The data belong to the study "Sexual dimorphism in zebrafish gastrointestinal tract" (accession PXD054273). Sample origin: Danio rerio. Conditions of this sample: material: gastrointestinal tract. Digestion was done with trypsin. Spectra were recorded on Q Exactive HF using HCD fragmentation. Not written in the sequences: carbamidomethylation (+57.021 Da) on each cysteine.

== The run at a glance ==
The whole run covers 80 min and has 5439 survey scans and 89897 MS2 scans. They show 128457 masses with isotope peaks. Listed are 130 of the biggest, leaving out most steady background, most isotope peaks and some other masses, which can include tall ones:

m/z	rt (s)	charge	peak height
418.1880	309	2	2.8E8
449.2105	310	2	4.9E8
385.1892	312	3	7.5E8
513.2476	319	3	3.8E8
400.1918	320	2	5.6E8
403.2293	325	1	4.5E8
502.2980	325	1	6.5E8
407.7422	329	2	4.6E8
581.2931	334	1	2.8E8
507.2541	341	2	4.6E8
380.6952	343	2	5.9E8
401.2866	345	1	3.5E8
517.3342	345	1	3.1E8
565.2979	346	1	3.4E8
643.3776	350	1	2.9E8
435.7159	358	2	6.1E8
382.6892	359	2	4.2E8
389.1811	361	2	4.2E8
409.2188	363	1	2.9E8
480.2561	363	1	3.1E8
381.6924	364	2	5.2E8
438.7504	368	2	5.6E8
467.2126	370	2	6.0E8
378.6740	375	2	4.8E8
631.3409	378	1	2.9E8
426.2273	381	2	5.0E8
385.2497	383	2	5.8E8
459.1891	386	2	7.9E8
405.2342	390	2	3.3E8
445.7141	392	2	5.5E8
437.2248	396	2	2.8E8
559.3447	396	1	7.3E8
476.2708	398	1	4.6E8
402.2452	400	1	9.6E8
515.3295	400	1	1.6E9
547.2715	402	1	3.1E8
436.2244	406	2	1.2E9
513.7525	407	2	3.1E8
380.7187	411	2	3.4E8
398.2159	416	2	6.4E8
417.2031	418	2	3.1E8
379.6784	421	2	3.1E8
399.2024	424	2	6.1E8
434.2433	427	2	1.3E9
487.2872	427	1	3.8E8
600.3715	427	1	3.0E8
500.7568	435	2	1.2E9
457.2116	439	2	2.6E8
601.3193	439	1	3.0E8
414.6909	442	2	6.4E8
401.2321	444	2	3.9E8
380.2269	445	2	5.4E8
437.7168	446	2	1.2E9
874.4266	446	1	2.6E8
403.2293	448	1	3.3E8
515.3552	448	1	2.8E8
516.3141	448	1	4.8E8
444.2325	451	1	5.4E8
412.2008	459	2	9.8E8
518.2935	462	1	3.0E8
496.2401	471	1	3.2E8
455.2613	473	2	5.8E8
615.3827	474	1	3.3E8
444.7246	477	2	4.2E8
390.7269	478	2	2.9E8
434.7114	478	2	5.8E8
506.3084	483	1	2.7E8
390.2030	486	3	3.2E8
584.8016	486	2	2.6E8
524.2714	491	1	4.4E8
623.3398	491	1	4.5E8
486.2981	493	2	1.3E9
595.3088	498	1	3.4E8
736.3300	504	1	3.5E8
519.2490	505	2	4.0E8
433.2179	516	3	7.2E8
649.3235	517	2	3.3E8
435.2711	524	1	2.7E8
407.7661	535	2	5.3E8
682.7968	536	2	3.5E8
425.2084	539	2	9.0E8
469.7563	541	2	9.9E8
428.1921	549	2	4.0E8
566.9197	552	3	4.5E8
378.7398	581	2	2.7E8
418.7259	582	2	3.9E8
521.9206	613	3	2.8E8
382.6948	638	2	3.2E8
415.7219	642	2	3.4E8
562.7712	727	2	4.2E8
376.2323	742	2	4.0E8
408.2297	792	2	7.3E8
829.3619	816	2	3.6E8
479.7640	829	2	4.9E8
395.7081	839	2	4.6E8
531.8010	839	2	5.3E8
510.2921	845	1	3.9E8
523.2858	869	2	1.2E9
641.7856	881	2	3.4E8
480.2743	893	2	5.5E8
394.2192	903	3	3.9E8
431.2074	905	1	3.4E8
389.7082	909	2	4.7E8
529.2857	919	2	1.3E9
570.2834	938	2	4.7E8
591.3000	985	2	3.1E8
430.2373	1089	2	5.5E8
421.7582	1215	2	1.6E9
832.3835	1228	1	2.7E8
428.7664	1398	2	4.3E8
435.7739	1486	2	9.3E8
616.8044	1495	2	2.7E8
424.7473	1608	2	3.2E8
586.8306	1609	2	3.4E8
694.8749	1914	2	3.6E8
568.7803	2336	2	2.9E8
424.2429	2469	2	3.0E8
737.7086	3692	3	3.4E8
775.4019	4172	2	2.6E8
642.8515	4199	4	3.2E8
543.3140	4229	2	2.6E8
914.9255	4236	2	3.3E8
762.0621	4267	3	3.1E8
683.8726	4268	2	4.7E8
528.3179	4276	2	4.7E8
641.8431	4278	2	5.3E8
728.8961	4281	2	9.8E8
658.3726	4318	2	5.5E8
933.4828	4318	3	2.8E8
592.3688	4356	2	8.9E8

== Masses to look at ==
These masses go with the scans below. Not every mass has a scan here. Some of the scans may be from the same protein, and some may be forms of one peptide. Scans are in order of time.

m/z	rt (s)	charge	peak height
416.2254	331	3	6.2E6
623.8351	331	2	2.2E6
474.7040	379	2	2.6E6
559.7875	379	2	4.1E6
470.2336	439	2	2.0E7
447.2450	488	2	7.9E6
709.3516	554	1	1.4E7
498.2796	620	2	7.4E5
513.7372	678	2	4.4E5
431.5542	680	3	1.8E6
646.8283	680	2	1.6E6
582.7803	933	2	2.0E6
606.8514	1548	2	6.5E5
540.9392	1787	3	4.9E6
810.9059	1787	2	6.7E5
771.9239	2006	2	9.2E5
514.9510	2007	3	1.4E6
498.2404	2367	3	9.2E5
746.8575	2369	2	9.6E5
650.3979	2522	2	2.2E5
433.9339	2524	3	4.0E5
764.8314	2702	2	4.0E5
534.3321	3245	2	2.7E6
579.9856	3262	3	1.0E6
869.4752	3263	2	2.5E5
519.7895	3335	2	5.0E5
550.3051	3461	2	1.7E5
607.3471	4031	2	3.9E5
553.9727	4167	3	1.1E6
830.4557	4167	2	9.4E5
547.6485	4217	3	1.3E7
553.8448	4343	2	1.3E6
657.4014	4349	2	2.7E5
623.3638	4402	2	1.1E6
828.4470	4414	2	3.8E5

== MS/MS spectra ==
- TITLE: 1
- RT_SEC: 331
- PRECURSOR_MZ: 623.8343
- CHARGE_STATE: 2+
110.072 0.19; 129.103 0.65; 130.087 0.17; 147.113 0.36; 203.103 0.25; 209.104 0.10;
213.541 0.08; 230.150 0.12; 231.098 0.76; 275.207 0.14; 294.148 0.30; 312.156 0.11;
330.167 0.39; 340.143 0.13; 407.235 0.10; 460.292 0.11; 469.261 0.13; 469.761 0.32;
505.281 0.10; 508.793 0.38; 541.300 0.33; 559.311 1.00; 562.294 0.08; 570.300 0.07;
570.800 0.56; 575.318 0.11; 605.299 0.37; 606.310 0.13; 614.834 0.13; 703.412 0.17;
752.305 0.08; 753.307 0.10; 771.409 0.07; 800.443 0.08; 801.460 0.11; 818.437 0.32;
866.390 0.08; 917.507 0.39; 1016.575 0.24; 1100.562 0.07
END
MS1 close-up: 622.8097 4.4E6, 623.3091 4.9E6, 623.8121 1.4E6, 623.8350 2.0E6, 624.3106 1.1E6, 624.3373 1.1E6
Ion assignments:
m/z 129.103: y1-H2O
m/z 130.087: y1-NH3
m/z 147.113: y1
m/z 203.103: a2
m/z 231.098: b2
m/z 275.207: y2
m/z 312.156: b3-H2O
m/z 330.167: b3
m/z 460.292: y4
m/z 508.793: y9^2
m/z 575.318: y5
m/z 614.834: parent-H2O^2
m/z 703.412: y6
m/z 818.437: y7
m/z 917.507: y8
m/z 1016.575: y9
m/z 1100.562: b10
Peptide: TEVVDKDGQKK
Posterior probability: 99%
Source protein: Complex I assembly factor ACAD9, mitochondrial (acad9, Q1ED16)

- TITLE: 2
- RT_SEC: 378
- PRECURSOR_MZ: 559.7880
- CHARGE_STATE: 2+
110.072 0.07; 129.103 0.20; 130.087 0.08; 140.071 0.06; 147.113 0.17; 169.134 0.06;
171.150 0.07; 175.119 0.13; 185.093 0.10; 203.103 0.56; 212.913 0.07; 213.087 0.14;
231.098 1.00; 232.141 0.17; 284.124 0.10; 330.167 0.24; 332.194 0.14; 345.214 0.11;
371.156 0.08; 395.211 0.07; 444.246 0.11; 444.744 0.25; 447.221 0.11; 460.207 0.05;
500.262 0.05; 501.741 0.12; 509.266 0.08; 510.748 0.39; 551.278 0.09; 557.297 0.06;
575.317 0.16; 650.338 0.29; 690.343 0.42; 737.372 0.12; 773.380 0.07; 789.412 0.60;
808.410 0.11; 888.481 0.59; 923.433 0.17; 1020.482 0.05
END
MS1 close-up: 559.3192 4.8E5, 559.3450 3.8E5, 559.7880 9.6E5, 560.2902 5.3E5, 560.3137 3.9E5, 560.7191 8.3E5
Against scan 1, the neutral mass is about 128.09 Da lighter. Recurring here: that scan's b2, b3 and y1. Moved by the same mass: that scan's y4 to 332.194 (y3 here), y5 to 447.221 (y4 here), y6 to 575.317 (y5 here), y7 to 690.343 (y6 here), y8 to 789.412 (y7 here).
Ion assignments:
m/z 129.103: y1-H2O
m/z 130.087: y1-NH3
m/z 147.113: y1
m/z 203.103: a2
m/z 213.087: b2-H2O
m/z 231.098: b2
m/z 330.167: b3
m/z 332.194: y3
m/z 395.211: y7^2
m/z 444.744: y8^2
m/z 447.221: y4
m/z 500.262: y9-H2O^2
m/z 509.266: y9^2
m/z 551.278: parent-NH3^2
m/z 575.317: y5
m/z 690.343: y6
m/z 789.412: y7
m/z 888.481: y8
Peptide: TEVVDKDGQK
Posterior probability: 99%
Source protein: Complex I assembly factor ACAD9, mitochondrial (acad9, Q1ED16)

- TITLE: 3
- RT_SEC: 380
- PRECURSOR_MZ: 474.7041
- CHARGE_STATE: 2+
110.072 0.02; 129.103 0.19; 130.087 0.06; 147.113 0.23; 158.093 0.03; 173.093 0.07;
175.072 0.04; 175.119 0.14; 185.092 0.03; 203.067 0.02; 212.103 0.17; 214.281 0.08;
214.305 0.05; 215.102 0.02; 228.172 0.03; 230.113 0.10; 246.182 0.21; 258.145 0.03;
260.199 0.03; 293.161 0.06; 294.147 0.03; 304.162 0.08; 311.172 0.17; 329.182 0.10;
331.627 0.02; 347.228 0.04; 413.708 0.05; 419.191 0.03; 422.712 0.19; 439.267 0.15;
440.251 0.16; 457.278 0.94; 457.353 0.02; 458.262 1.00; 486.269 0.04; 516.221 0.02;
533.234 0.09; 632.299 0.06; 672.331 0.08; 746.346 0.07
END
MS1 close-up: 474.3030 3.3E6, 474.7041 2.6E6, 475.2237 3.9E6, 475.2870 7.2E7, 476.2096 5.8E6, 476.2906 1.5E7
Ion assignments:
m/z 158.093: y1-NH3
m/z 175.072: a2
m/z 175.119: y1
m/z 203.067: b2
m/z 304.162: y2
m/z 419.191: y3
m/z 533.234: y4
m/z 632.299: y5
m/z 746.346: y6
Peptide: DSNVNDER
Posterior probability: 90%
Source protein: Phosphoacetylglucosamine mutase (pgm3, Q5XFY0)

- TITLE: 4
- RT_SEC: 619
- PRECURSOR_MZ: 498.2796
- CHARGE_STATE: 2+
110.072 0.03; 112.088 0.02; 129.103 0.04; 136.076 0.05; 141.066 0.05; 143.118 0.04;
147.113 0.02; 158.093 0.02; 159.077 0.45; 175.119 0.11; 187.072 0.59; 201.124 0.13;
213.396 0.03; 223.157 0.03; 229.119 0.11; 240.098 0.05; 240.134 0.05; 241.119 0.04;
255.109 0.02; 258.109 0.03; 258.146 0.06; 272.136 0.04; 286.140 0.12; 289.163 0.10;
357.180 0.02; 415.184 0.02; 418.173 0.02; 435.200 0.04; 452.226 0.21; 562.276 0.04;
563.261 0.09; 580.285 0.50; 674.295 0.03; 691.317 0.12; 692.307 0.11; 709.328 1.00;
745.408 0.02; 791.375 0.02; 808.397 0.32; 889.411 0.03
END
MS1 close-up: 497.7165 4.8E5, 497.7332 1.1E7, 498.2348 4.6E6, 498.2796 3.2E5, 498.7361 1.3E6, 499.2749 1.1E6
Ion assignments:
m/z 110.072: imm H
m/z 129.103: y1-H2O
m/z 147.113: y1
m/z 223.157: a2
m/z 258.146: y2-H2O
m/z 745.408: y6
Peptide: HIVQIEEK
Posterior probability: 90%
Source protein: Exocyst complex component Sec8 (exoc4, Q5TYY2)

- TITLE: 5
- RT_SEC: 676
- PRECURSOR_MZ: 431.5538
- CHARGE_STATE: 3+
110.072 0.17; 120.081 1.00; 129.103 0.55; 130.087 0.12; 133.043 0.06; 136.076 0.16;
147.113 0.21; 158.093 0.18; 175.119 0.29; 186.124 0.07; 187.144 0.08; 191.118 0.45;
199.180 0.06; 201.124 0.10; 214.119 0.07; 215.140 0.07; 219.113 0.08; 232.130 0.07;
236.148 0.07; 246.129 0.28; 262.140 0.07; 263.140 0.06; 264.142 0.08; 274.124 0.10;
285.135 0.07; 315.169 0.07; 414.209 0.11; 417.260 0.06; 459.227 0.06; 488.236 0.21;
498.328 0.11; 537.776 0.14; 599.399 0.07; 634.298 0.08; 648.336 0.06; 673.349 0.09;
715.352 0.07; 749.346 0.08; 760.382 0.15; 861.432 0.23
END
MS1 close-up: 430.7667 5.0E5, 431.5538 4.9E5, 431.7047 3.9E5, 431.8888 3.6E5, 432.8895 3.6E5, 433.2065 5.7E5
Ion assignments:
m/z 120.081: imm F
m/z 129.103: y1-H2O
m/z 130.087: y1-NH3
m/z 147.113: y1
m/z 186.124: internal-GK
m/z 191.118: a2
m/z 201.124: internal-VT
m/z 214.119: internal-GGV
m/z 219.113: b2
m/z 262.140: y2
m/z 315.169: internal-GGVT
m/z 488.236: y4
m/z 537.776: y11^2
m/z 673.349: y6
m/z 760.382: y7
m/z 861.432: y8
Peptide: AFGGVTSGKPEDK
Posterior probability: 99%
Source protein: Complex I assembly factor ACAD9, mitochondrial (acad9, Q1ED16)

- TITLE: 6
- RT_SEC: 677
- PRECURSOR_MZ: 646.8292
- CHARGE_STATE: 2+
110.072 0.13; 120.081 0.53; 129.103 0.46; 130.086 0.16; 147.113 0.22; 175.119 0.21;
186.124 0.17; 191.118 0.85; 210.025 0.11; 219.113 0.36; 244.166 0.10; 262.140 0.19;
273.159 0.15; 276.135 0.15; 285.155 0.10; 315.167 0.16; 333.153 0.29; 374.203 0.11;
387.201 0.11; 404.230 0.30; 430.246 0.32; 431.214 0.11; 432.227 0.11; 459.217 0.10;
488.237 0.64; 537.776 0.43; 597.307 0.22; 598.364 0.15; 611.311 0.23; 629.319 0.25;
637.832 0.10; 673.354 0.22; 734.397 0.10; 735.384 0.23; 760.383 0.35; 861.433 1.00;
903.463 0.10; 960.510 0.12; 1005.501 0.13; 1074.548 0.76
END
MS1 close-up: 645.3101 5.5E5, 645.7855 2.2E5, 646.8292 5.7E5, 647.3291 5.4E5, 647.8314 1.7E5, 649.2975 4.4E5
Same neutral mass as scan 5, in a different charge state and at about the same time. Recurring here: that scan's b2, y1, y2, y4, y6, y7, y8 and y11^2.
Ion assignments:
m/z 120.081: imm F
m/z 129.103: y1-H2O
m/z 130.086: y1-NH3
m/z 147.113: y1
m/z 186.124: internal-GK
m/z 191.118: a2
m/z 219.113: b2
m/z 262.140: y2
m/z 276.135: b3
m/z 315.167: internal-GGVT
m/z 333.153: b4
m/z 374.203: internal-TSGK
m/z 404.230: a5
m/z 432.227: b5
m/z 488.237: y4
m/z 537.776: y11^2
m/z 611.311: y12^2
m/z 673.354: y6
m/z 760.383: y7
m/z 861.433: y8
m/z 960.510: y9
m/z 1074.548: y11
Peptide: AFGGVTSGKPEDK
Posterior probability: 99%
Source protein: Complex I assembly factor ACAD9, mitochondrial (acad9, Q1ED16)

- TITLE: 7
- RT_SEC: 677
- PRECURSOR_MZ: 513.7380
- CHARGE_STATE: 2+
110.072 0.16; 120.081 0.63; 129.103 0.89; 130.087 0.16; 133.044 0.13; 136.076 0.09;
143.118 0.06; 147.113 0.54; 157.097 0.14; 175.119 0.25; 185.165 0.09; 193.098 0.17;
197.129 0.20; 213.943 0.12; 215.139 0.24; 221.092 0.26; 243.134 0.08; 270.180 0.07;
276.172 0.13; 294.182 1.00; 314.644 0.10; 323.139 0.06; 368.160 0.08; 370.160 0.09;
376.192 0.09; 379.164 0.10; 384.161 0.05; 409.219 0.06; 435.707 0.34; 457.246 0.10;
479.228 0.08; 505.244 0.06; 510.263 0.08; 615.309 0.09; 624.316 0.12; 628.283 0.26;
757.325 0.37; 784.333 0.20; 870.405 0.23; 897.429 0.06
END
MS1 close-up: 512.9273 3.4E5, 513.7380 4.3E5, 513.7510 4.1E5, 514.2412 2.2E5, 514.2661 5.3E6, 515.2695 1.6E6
Ion assignments:
m/z 133.044: imm C(cam)
m/z 136.076: imm Y
m/z 175.119: y1
m/z 215.139: a2
m/z 243.134: b2
m/z 384.161: y6-NH3^2
m/z 409.219: y3
m/z 510.263: y4
m/z 624.316: y5
m/z 784.333: y6
m/z 897.429: y7
Peptide: EICNTAYR
Posterior probability: 99%
Source protein: Exocyst complex component Sec8 (exoc4, Q5TYY2)

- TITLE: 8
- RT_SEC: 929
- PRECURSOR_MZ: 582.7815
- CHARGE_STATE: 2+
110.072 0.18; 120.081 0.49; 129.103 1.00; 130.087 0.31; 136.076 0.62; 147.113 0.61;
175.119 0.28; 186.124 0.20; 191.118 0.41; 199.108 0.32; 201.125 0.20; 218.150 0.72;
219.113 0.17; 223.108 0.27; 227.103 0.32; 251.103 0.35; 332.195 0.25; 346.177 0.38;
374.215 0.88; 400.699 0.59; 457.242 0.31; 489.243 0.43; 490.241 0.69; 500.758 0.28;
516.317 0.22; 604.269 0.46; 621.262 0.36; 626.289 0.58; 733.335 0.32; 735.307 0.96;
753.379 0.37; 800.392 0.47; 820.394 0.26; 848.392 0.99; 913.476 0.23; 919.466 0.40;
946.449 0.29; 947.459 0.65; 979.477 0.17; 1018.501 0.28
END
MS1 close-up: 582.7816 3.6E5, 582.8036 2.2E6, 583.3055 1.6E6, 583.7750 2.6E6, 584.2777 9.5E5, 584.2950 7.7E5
Relative to scan 6, the neutral mass is about 128.10 Da lighter. Recurring here: that scan's b2. Shifted by that mass: that scan's y8 to 733.335 (y7 here), y11 to 946.449 (y10 here).
Ion assignments:
m/z 120.081: imm F
m/z 191.118: a2
m/z 219.113: b2
m/z 733.335: y7
m/z 946.449: y10
Peptide: AFGGVTSGKPED
Posterior probability: 50%
Source protein: Complex I assembly factor ACAD9, mitochondrial (acad9, Q1ED16), if the peptide is right

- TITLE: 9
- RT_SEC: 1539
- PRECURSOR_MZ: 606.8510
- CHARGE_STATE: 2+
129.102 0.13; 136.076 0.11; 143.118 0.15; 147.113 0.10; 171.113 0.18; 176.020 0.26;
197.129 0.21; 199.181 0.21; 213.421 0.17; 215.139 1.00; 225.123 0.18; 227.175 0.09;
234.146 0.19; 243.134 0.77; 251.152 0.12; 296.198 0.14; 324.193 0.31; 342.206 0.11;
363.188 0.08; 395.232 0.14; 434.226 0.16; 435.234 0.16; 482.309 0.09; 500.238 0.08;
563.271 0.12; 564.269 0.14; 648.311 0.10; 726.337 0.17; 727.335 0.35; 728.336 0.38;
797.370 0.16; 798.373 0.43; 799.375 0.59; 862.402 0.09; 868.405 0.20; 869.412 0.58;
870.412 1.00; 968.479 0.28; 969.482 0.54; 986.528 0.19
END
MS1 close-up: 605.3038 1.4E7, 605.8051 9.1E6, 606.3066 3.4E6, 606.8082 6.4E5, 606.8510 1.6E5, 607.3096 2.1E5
Ion assignments: none
Peptide: none found
Seems to contain ions of: ELVAAYEAESK, 2+, precursor 605.30. Ions: y1 147.113, y2 234.146, b2 243.134, y3 363.188, y4 434.226, y5 563.271, y7 797.370, y8 868.405

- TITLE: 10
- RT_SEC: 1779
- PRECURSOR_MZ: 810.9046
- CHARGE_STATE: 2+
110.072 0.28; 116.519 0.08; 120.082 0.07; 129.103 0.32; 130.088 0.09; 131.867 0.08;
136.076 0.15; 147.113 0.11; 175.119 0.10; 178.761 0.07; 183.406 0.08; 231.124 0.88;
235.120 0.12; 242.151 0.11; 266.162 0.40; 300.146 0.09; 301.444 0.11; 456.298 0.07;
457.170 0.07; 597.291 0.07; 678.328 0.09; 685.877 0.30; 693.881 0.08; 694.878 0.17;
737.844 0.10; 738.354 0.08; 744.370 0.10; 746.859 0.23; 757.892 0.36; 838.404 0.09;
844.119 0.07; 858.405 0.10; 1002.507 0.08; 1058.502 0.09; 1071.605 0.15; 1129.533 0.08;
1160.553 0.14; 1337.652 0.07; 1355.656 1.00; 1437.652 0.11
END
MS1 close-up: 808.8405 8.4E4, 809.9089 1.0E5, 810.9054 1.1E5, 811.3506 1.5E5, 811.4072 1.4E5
Ion assignments:
m/z 110.072: imm H
m/z 120.082: imm F
m/z 129.103: y1-H2O
m/z 130.088: y1-NH3
m/z 147.113: y1
m/z 235.120: internal-HP
m/z 266.162: b2
m/z 597.291: y5
m/z 678.328: y12^2
m/z 737.844: b13^2
m/z 738.354: y13-NH3^2
m/z 744.370: y6
m/z 746.859: y13^2
m/z 858.405: y7
m/z 1058.502: y9
m/z 1129.533: y10
m/z 1337.652: y12-H2O
m/z 1355.656: y12
Peptide: KHPEATVNFSEFSK
Posterior probability: 99%
Source protein: High mobility group box 1a (hmgb1a, Q6NX86)

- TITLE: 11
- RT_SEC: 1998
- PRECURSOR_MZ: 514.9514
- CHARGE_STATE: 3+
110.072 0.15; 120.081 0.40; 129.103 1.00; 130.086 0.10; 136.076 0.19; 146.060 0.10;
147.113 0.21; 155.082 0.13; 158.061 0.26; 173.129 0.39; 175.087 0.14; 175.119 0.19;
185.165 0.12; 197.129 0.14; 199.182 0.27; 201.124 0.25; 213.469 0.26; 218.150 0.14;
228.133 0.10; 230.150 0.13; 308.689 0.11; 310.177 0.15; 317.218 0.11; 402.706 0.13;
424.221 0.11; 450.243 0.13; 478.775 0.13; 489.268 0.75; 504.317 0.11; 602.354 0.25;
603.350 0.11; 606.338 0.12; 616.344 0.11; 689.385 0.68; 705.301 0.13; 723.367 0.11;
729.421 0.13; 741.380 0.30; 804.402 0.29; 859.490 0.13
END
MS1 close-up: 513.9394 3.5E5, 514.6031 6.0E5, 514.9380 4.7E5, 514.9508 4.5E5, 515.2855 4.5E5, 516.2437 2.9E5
Ion assignments:
m/z 129.103: y1-H2O
m/z 130.086: y1-NH3
m/z 147.113: y1
m/z 201.124: y2-NH3
m/z 218.150: y2
m/z 317.218: y3
m/z 478.775: y10^2
m/z 489.268: y5
m/z 602.354: y6
m/z 689.385: y7
m/z 723.367: b7-H2O
m/z 741.380: b7
m/z 859.490: y9
Peptide: VKEETPGLSIGDVAK
Posterior probability: 99%
Source protein: High mobility group box 1a (hmgb1a, Q6NX86)

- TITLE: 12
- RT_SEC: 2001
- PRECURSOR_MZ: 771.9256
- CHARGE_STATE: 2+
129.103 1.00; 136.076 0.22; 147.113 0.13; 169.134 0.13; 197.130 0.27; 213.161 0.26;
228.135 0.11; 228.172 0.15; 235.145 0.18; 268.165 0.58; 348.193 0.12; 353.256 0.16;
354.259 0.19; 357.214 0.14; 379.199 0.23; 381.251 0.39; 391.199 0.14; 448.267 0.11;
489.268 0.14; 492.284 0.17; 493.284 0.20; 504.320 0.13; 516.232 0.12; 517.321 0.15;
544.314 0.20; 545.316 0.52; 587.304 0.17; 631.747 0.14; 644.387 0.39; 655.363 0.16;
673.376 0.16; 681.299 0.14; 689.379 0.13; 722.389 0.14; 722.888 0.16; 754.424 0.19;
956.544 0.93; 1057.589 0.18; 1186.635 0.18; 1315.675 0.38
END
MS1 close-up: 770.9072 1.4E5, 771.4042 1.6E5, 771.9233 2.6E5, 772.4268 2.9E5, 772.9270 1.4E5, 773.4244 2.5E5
Same neutral mass as scan 11, at another charge and at about the same time. Shared peaks include scan 11's y1, y5 and y7.
Ion assignments:
m/z 129.103: y1-H2O
m/z 147.113: y1
m/z 228.172: b2
m/z 268.165: internal-PGL
m/z 357.214: b3
m/z 489.268: y5
m/z 587.304: b5
m/z 689.379: y7
m/z 722.389: y14^2
m/z 722.888: y14^2+i
m/z 956.544: y10
m/z 1057.589: y11
m/z 1186.635: y12
m/z 1315.675: y13
Peptide: VKEETPGLSIGDVAK
Posterior probability: 99%
Source protein: High mobility group box 1a (hmgb1a, Q6NX86)

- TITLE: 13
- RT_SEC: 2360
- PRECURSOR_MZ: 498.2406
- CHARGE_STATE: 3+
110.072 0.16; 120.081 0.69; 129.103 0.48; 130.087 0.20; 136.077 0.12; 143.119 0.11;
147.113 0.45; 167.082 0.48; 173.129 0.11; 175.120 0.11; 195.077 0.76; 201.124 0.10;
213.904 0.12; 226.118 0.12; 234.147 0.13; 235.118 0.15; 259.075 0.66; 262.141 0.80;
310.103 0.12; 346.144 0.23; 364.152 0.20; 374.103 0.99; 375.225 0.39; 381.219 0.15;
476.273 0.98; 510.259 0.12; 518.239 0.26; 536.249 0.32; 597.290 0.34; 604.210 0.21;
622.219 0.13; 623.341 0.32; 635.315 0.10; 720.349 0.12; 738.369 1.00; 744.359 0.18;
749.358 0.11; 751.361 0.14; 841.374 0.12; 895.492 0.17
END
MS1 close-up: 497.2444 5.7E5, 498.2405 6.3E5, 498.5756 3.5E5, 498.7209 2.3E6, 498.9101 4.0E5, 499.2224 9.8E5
Compared with scan 10, this peptide measures about 128.09 Da lighter. Recurring here: that scan's y1, y5 and y6.
Ion assignments:
m/z 110.072: imm H
m/z 120.081: imm F
m/z 129.103: y1-H2O
m/z 130.087: y1-NH3
m/z 147.113: y1
m/z 234.147: y2
m/z 235.118: b2
m/z 364.152: internal-FSE
m/z 381.219: y3
m/z 510.259: y4
m/z 518.239: b5-H2O
m/z 536.249: b5
m/z 597.290: y5
m/z 635.315: b6
m/z 744.359: y6
m/z 749.358: b7
m/z 841.374: y7-NH3
Peptide: HPEATVNFSEFSK
Posterior probability: 99%
Source protein: High mobility group box 1a (hmgb1a, Q6NX86)

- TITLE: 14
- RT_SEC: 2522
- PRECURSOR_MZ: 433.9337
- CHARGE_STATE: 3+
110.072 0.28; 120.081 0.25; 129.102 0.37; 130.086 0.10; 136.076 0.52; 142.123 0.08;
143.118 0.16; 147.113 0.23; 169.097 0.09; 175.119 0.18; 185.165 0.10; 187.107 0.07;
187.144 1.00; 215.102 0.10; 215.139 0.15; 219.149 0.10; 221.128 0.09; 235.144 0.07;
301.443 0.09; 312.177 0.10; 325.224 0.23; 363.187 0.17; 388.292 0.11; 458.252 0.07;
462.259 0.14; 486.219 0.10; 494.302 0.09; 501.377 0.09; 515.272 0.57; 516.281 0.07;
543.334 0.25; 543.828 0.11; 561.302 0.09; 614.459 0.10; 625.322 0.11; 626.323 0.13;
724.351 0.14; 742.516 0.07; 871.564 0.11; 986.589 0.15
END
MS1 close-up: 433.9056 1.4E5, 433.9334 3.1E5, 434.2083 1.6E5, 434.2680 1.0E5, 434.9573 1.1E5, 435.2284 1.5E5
Ion assignments:
m/z 129.102: y1-H2O
m/z 130.086: y1-NH3
m/z 147.113: y1
m/z 187.144: a2
m/z 215.139: b2
m/z 388.292: y3
m/z 486.219: internal-DEQL
m/z 501.377: y4
m/z 543.334: y9^2
m/z 614.459: y5
m/z 742.516: y6
m/z 871.564: y7
m/z 986.589: y8
Peptide: TIVDEQLLLKK
Posterior probability: 99%
Source protein: Complex I assembly factor ACAD9, mitochondrial (acad9, Q1ED16)

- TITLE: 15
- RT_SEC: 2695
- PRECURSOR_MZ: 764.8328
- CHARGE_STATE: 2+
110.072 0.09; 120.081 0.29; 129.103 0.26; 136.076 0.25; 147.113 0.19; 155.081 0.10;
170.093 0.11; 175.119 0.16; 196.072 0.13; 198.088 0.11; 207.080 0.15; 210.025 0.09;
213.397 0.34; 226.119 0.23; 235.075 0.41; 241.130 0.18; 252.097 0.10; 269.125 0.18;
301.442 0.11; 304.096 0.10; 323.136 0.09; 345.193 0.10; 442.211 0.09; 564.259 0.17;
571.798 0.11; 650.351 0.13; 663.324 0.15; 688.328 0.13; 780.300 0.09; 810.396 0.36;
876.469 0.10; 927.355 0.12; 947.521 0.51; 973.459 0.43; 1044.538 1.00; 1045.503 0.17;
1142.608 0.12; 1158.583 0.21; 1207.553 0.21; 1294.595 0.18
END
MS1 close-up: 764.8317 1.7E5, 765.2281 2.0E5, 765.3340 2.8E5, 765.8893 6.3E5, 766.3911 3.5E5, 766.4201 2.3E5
Ion assignments:
m/z 120.081: imm F
m/z 136.076: imm Y
m/z 175.119: y1
m/z 207.080: a2
m/z 235.075: b2
m/z 304.096: b3-H2O
m/z 564.259: y4
m/z 663.324: y5
m/z 810.396: y6
m/z 973.459: y7
m/z 1207.553: y9
m/z 1294.595: y10
Peptide: M(ox)SSYAYFVQTCR
Posterior probability: 99%
Source protein: High mobility group box 1a (hmgb1a, Q6NX86)

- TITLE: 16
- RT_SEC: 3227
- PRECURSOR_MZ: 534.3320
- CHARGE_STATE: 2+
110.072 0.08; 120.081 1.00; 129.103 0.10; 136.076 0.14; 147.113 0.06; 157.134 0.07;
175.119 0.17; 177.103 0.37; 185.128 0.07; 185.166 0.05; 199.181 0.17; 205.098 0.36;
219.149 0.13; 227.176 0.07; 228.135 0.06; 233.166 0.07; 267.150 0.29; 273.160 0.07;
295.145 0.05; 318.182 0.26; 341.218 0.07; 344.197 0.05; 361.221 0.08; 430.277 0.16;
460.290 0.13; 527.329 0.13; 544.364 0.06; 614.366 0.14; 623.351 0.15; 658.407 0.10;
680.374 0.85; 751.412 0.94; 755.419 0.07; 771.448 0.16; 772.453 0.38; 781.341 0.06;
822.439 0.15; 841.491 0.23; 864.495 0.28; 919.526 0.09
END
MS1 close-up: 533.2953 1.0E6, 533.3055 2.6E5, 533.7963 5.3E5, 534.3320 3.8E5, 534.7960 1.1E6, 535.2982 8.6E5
Ion assignments:
m/z 175.119: y1
m/z 199.181: a2
m/z 227.176: b2
m/z 341.218: b3
m/z 430.277: y4
m/z 527.329: y5
m/z 614.366: y6
m/z 841.491: y8
Peptide: ILNLSPAALR
Posterior probability: 90%
Source protein: Probable E3 ubiquitin-protein ligase HERC4 (herc56.1, A0AB32TSH0)
Probably co-isolated: GFLAGYVVSR, 2+, precursor 534.80. Ions: b2 205.098, b3 318.182, y3 361.221, y4 460.290, y5 623.351, y6 680.374, y7 751.412, y8 864.495

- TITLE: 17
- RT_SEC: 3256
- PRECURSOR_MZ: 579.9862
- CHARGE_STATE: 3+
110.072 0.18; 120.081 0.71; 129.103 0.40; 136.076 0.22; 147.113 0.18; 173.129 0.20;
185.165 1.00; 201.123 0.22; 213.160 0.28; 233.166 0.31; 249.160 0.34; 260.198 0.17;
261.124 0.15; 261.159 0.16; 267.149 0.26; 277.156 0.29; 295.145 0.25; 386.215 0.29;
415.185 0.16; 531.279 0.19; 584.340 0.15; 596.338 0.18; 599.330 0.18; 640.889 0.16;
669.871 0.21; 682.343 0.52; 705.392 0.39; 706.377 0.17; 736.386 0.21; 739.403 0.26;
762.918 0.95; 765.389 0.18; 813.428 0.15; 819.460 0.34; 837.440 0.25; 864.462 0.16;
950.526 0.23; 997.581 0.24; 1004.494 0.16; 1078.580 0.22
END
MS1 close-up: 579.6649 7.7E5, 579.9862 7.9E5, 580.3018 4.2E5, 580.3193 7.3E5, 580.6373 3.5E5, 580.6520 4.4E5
Ion assignments:
m/z 110.072: imm H
m/z 120.081: imm F
m/z 173.129: a2
m/z 201.123: b2
m/z 386.215: y3
m/z 531.279: y9-NH3^2
m/z 596.338: y10^2
m/z 599.330: y5
m/z 669.871: y11^2
m/z 705.392: y12^2
m/z 736.386: y6
m/z 837.440: y7
m/z 950.526: y8
m/z 1078.580: y9
Peptide: LSQAFLQLTHNVPNR
Posterior probability: 99%
Source protein: Phosphoacetylglucosamine mutase (pgm3, Q5XFY0)

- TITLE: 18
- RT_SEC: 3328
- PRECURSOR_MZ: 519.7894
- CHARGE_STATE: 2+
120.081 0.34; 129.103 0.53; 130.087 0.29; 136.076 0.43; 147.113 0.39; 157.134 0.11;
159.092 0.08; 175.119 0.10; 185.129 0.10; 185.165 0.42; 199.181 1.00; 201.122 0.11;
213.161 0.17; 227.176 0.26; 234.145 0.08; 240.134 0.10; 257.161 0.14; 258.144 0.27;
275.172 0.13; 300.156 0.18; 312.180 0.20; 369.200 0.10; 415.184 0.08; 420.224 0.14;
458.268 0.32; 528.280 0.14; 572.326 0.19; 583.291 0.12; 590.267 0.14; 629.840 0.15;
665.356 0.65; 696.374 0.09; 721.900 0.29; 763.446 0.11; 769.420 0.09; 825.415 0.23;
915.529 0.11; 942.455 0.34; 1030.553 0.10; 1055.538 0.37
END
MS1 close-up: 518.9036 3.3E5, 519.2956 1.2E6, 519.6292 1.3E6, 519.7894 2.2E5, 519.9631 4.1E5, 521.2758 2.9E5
Ion assignments:
m/z 129.103: y1-H2O
m/z 130.087: y1-NH3
m/z 136.076: imm Y
m/z 147.113: y1
m/z 159.092: imm W
m/z 185.165: a2
m/z 213.161: b2
m/z 234.145: y2
m/z 420.224: y3
m/z 583.291: y4
m/z 696.374: y5
m/z 825.415: y6
Peptide: VLEIYWSK as its M+1 isotope
Posterior probability: 99%
Source protein: Probable E3 ubiquitin-protein ligase HERC4 (herc56.1, A0AB32TSH0)

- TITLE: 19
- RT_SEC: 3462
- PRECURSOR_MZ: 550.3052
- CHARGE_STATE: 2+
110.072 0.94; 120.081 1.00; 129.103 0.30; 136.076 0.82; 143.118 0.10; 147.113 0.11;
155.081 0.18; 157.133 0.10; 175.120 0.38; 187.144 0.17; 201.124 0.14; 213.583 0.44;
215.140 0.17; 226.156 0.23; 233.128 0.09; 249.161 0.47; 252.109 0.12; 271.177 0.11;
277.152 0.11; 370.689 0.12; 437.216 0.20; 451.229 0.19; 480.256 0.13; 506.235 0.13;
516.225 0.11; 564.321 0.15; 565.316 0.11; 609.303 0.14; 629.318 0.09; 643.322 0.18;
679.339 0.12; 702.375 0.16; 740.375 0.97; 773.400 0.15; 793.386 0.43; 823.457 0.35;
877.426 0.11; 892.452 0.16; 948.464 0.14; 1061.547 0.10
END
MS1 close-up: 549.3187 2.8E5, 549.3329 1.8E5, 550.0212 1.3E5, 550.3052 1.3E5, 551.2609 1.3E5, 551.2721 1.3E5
Ion assignments: none
Peptide: not identified

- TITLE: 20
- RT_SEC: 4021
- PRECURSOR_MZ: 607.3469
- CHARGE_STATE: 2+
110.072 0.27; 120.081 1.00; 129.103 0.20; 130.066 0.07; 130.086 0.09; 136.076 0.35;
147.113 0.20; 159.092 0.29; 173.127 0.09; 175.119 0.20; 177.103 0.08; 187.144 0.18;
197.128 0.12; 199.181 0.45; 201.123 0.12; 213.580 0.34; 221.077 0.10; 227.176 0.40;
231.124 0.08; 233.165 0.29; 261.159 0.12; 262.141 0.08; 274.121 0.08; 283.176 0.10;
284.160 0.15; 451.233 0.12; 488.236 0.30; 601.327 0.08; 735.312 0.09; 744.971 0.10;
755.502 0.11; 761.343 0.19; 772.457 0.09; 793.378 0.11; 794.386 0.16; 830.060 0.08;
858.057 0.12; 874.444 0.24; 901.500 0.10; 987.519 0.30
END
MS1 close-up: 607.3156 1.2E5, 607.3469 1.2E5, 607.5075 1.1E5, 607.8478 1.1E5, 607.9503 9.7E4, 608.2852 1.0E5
Ion assignments:
m/z 129.103: y1-H2O
m/z 130.086: y1-NH3
m/z 147.113: y1
m/z 199.181: a2
m/z 227.176: b2
m/z 262.141: y2
m/z 488.236: y4
m/z 601.327: y5
m/z 761.343: y6
m/z 874.444: y7
m/z 987.519: y8
Peptide: LIILCLPEDK
Posterior probability: 99%
Source protein: Synaptophysin-like 2a (sypl2a, F1Q7F9)

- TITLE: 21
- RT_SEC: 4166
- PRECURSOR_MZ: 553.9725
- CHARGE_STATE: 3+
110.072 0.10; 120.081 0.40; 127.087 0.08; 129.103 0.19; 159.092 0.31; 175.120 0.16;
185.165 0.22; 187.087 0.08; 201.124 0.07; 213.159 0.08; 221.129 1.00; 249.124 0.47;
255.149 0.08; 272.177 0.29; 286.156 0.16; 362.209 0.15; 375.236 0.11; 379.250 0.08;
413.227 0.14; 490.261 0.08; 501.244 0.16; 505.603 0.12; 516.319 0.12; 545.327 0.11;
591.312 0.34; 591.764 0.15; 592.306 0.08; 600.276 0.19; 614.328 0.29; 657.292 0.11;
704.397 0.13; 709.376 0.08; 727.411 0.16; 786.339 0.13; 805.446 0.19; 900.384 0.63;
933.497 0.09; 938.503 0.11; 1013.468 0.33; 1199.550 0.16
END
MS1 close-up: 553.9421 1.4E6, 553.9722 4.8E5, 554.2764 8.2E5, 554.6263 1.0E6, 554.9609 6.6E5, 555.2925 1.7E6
Ion assignments:
m/z 175.120: y1
m/z 375.236: y3
m/z 490.261: y4
m/z 501.244: b4
m/z 591.312: y5
m/z 614.328: b5
m/z 704.397: y6
m/z 727.411: b6
m/z 805.446: y7
m/z 933.497: y8
m/z 938.503: b8-H2O
Peptide: SREQILQTLTDLSR
Posterior probability: 99%
Source protein: Exocyst complex component Sec8 (exoc4, Q5TYY2)

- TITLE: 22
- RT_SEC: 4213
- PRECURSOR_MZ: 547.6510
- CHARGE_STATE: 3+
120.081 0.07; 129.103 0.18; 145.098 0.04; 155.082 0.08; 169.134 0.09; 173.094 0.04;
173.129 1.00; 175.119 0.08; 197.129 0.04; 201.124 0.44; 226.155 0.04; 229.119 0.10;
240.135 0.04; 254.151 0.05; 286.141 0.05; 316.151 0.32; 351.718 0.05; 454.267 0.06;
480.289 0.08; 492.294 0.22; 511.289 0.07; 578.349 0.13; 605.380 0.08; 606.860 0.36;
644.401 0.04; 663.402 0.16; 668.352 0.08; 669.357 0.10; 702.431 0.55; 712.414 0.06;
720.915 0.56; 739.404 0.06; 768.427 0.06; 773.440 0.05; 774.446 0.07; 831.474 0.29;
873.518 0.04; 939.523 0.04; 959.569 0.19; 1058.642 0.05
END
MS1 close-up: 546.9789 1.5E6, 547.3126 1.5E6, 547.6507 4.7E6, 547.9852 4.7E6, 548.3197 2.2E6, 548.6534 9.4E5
Ion assignments:
m/z 120.081: imm F
m/z 155.082: internal-GP
m/z 169.134: internal-PV-CO
m/z 173.129: a2
m/z 175.119: y1
m/z 197.129: internal-PV
m/z 201.124: b2
m/z 229.119: internal-LD
m/z 254.151: internal-GPV
m/z 286.141: internal-DLG
m/z 316.151: b3
m/z 351.718: y6^2
m/z 454.267: internal-PVKE
m/z 480.289: y8^2
m/z 492.294: y4
m/z 578.349: y10^2
m/z 605.380: y5
m/z 606.860: y11^2
m/z 663.402: y12^2
m/z 702.431: y6
m/z 720.915: y13^2
m/z 831.474: y7
m/z 939.523: b9
m/z 959.569: y8
m/z 1058.642: y9
Peptide: SLDLGPVKEPLGFIR
Posterior probability: 99%
Source protein: Synaptophysin-like 2a (sypl2a, F1Q7F9)

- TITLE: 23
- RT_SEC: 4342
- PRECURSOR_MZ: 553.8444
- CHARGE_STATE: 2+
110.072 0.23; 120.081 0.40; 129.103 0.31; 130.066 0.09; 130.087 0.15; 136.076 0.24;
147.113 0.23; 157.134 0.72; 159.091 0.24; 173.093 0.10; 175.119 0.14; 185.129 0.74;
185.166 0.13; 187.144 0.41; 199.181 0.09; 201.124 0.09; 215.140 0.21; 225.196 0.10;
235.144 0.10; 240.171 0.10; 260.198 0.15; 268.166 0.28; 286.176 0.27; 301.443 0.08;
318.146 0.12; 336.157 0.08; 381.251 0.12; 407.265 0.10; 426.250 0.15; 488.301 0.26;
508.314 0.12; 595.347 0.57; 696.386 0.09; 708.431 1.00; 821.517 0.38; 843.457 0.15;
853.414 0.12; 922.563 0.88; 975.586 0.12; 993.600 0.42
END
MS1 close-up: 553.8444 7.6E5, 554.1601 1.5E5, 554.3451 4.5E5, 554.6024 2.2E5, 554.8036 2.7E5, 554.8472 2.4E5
Ion assignments:
m/z 120.081: imm F
m/z 129.103: y1-H2O
m/z 130.087: y1-NH3
m/z 147.113: y1
m/z 157.134: a2
m/z 173.093: internal-AT
m/z 185.129: b2
m/z 187.144: internal-TL-CO
m/z 201.124: internal-IS
m/z 215.140: internal-TL
m/z 260.198: y2
m/z 268.166: b3-H2O
m/z 286.176: b3
m/z 318.146: internal-STF-H2O
m/z 336.157: internal-STF
m/z 381.251: b4-H2O
m/z 407.265: y3
m/z 488.301: y9-H2O^2
m/z 508.314: y4
m/z 595.347: y5
m/z 708.431: y6
m/z 821.517: y7
m/z 922.563: y8
m/z 975.586: y9-H2O
m/z 993.600: y9
Peptide: IATLISTFLK
Posterior probability: 99%
Source protein: Phosphoacetylglucosamine mutase (pgm3, Q5XFY0)

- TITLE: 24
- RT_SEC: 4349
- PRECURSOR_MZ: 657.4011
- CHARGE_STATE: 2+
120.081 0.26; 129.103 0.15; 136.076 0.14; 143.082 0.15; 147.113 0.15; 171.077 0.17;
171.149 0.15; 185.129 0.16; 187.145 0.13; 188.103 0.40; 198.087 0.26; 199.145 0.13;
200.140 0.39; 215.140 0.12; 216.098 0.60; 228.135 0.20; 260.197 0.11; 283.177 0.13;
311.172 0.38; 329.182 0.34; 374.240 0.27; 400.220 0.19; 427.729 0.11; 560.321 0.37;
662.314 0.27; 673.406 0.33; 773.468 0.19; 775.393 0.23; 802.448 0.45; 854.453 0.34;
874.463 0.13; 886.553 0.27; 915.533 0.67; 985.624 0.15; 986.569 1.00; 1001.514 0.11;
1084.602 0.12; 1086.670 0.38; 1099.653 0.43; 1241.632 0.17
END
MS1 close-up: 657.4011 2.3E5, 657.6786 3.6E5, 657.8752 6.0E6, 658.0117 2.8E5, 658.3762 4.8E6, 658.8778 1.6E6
Ion assignments:
m/z 120.081: imm F
m/z 200.140: a2
m/z 228.135: b2
m/z 311.172: b3-H2O
m/z 329.182: b3
m/z 773.468: y6
m/z 886.553: y7
m/z 985.624: y8
m/z 1086.670: y9
Peptide: NITVIFQPLLR
Posterior probability: 90%
Source protein: Exocyst complex component Sec8 (exoc4, Q5TYY2)

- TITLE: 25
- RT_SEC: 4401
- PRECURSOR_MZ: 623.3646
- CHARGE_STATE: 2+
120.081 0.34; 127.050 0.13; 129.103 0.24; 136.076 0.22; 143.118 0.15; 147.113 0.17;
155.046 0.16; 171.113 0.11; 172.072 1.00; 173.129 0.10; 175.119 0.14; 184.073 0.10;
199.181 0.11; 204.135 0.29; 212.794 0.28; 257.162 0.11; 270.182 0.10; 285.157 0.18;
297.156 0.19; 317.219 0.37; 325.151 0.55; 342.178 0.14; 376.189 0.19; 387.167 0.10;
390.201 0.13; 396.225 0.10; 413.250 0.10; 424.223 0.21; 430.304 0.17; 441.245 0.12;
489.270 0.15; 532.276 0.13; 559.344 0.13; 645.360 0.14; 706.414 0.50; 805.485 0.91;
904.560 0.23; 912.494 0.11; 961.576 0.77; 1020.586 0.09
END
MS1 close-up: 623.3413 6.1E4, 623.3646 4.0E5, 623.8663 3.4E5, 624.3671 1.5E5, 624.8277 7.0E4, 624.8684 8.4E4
Ion assignments:
m/z 120.081: imm F
m/z 129.103: y1-H2O
m/z 143.118: internal-LG-CO
m/z 147.113: y1
m/z 155.046: b2-NH3
m/z 171.113: internal-LG
m/z 172.072: b2
m/z 204.135: y2
m/z 257.162: a3
m/z 270.182: internal-LGV
m/z 285.157: b3
m/z 317.219: y3
m/z 325.151: b4-NH3
m/z 342.178: b4
m/z 376.189: internal-VFE
m/z 390.201: internal-FEI
m/z 413.250: a5
m/z 424.223: b5-NH3
m/z 430.304: y4
m/z 441.245: b5
m/z 489.270: internal-VFEI
m/z 559.344: y5
m/z 706.414: y6
m/z 805.485: y7
m/z 904.560: y8
m/z 961.576: y9
Peptide: GNLGVVFEILGK
Posterior probability: 99%
Source protein: Complex I assembly factor ACAD9, mitochondrial (acad9, Q1ED16)

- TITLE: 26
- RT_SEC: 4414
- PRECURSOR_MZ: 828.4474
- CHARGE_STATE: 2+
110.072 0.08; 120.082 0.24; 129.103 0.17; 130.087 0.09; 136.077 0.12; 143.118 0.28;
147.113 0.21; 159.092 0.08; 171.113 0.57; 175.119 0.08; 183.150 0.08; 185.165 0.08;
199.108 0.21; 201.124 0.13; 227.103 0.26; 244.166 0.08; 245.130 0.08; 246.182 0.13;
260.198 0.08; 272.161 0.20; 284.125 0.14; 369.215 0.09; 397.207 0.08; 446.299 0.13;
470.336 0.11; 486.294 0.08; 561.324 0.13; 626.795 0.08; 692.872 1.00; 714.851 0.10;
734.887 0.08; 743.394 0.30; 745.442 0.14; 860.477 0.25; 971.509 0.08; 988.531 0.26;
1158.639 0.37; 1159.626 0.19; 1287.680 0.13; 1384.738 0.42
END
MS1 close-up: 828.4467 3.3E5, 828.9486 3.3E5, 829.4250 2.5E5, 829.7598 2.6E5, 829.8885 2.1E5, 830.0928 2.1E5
Ion assignments:
m/z 129.103: y1-H2O
m/z 130.087: y1-NH3
m/z 143.118: a2
m/z 147.113: y1
m/z 171.113: b2
m/z 199.108: internal-TP
m/z 201.124: internal-VT
m/z 227.103: internal-PE
m/z 244.166: a3
m/z 246.182: y2
m/z 272.161: b3
m/z 284.125: internal-PEG
m/z 369.215: b4
m/z 397.207: internal-PEGL
m/z 446.299: y4
m/z 561.324: y5
m/z 692.872: y13^2
m/z 734.887: y14-NH3^2
m/z 743.394: y14^2
m/z 745.442: y7
m/z 860.477: y8
m/z 971.509: y9-NH3
m/z 988.531: y9
m/z 1158.639: y11
m/z 1287.680: y12
m/z 1384.738: y13
Peptide: AVTPEGLQDAIDSLVK
Posterior probability: 99%
Source protein: Phosphoacetylglucosamine mutase (pgm3, Q5XFY0)

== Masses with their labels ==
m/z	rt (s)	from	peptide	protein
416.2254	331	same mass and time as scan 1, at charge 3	TEVVDKDGQKK	acad9
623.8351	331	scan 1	TEVVDKDGQKK	acad9
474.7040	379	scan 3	DSNVNDER	pgm3
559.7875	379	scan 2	TEVVDKDGQK	acad9
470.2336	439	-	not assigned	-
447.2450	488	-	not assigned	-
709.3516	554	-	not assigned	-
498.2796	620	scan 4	HIVQIEEK	exoc4
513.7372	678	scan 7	EICNTAYR	exoc4
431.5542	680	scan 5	AFGGVTSGKPEDK	acad9
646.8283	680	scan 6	AFGGVTSGKPEDK	acad9
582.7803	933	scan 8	AFGGVTSGKPED (uncertain)	acad9, if the peptide is right
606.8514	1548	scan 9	not assigned	-
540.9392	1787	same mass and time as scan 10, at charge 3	KHPEATVNFSEFSK	hmgb1a
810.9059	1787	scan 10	KHPEATVNFSEFSK	hmgb1a
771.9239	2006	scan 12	VKEETPGLSIGDVAK	hmgb1a
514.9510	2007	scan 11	VKEETPGLSIGDVAK	hmgb1a
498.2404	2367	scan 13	HPEATVNFSEFSK	hmgb1a
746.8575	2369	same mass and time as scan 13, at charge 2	HPEATVNFSEFSK	hmgb1a
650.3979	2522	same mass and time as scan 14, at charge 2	TIVDEQLLLKK	acad9
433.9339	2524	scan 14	TIVDEQLLLKK	acad9
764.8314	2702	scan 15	M(ox)SSYAYFVQTCR	hmgb1a
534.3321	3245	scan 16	ILNLSPAALR	herc56.1
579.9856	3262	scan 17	LSQAFLQLTHNVPNR	pgm3
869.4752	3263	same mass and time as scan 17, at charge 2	LSQAFLQLTHNVPNR	pgm3
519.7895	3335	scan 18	VLEIYWSK as its M+1 isotope	herc56.1
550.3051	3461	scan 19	not assigned	-
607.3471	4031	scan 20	LIILCLPEDK	sypl2a
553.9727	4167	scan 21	SREQILQTLTDLSR	exoc4
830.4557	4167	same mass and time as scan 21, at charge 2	SREQILQTLTDLSR	exoc4
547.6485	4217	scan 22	SLDLGPVKEPLGFIR	sypl2a
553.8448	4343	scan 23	IATLISTFLK	pgm3
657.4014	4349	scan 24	NITVIFQPLLR	exoc4
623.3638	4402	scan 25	GNLGVVFEILGK	acad9
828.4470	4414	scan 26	AVTPEGLQDAIDSLVK	pgm3

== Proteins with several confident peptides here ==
- Scans 1, 2, 5, 6, 14 and 25: 5 peptides of Complex I assembly factor ACAD9, mitochondrial (acad9, Q1ED16). These scans cover residues 239-249, 260-272, 468-479 and 531-541 of its 630 residues. Scan 8 may belong here too.
- Scans 3, 17, 23 and 26: 4 peptides of Phosphoacetylglucosamine mutase (pgm3, Q5XFY0). These scans cover residues 188-202, 302-311, 394-401 and 474-489 of its 545 residues.
- Scans 4, 7, 21 and 24: 4 peptides of Exocyst complex component Sec8 (exoc4, Q5TYY2). These scans cover residues 489-499, 611-626 and 746-759 of its 968 residues.
- Scans 10, 11, 12, 13 and 15: 4 peptides of High mobility group box 1a (hmgb1a, Q6NX86). These scans cover residues 12-23, 29-42 and 112-126 of its 205 residues.
- Scans 16 and 18: 2 peptides of Probable E3 ubiquitin-protein ligase HERC4 (herc56.1, A0AB32TSH0). These scans cover residues 493-510 of its 992 residues.
- Scans 20 and 22: 2 peptides of Synaptophysin-like 2a (sypl2a, F1Q7F9). These scans cover residues 12-26 and 170-179 of its 235 residues.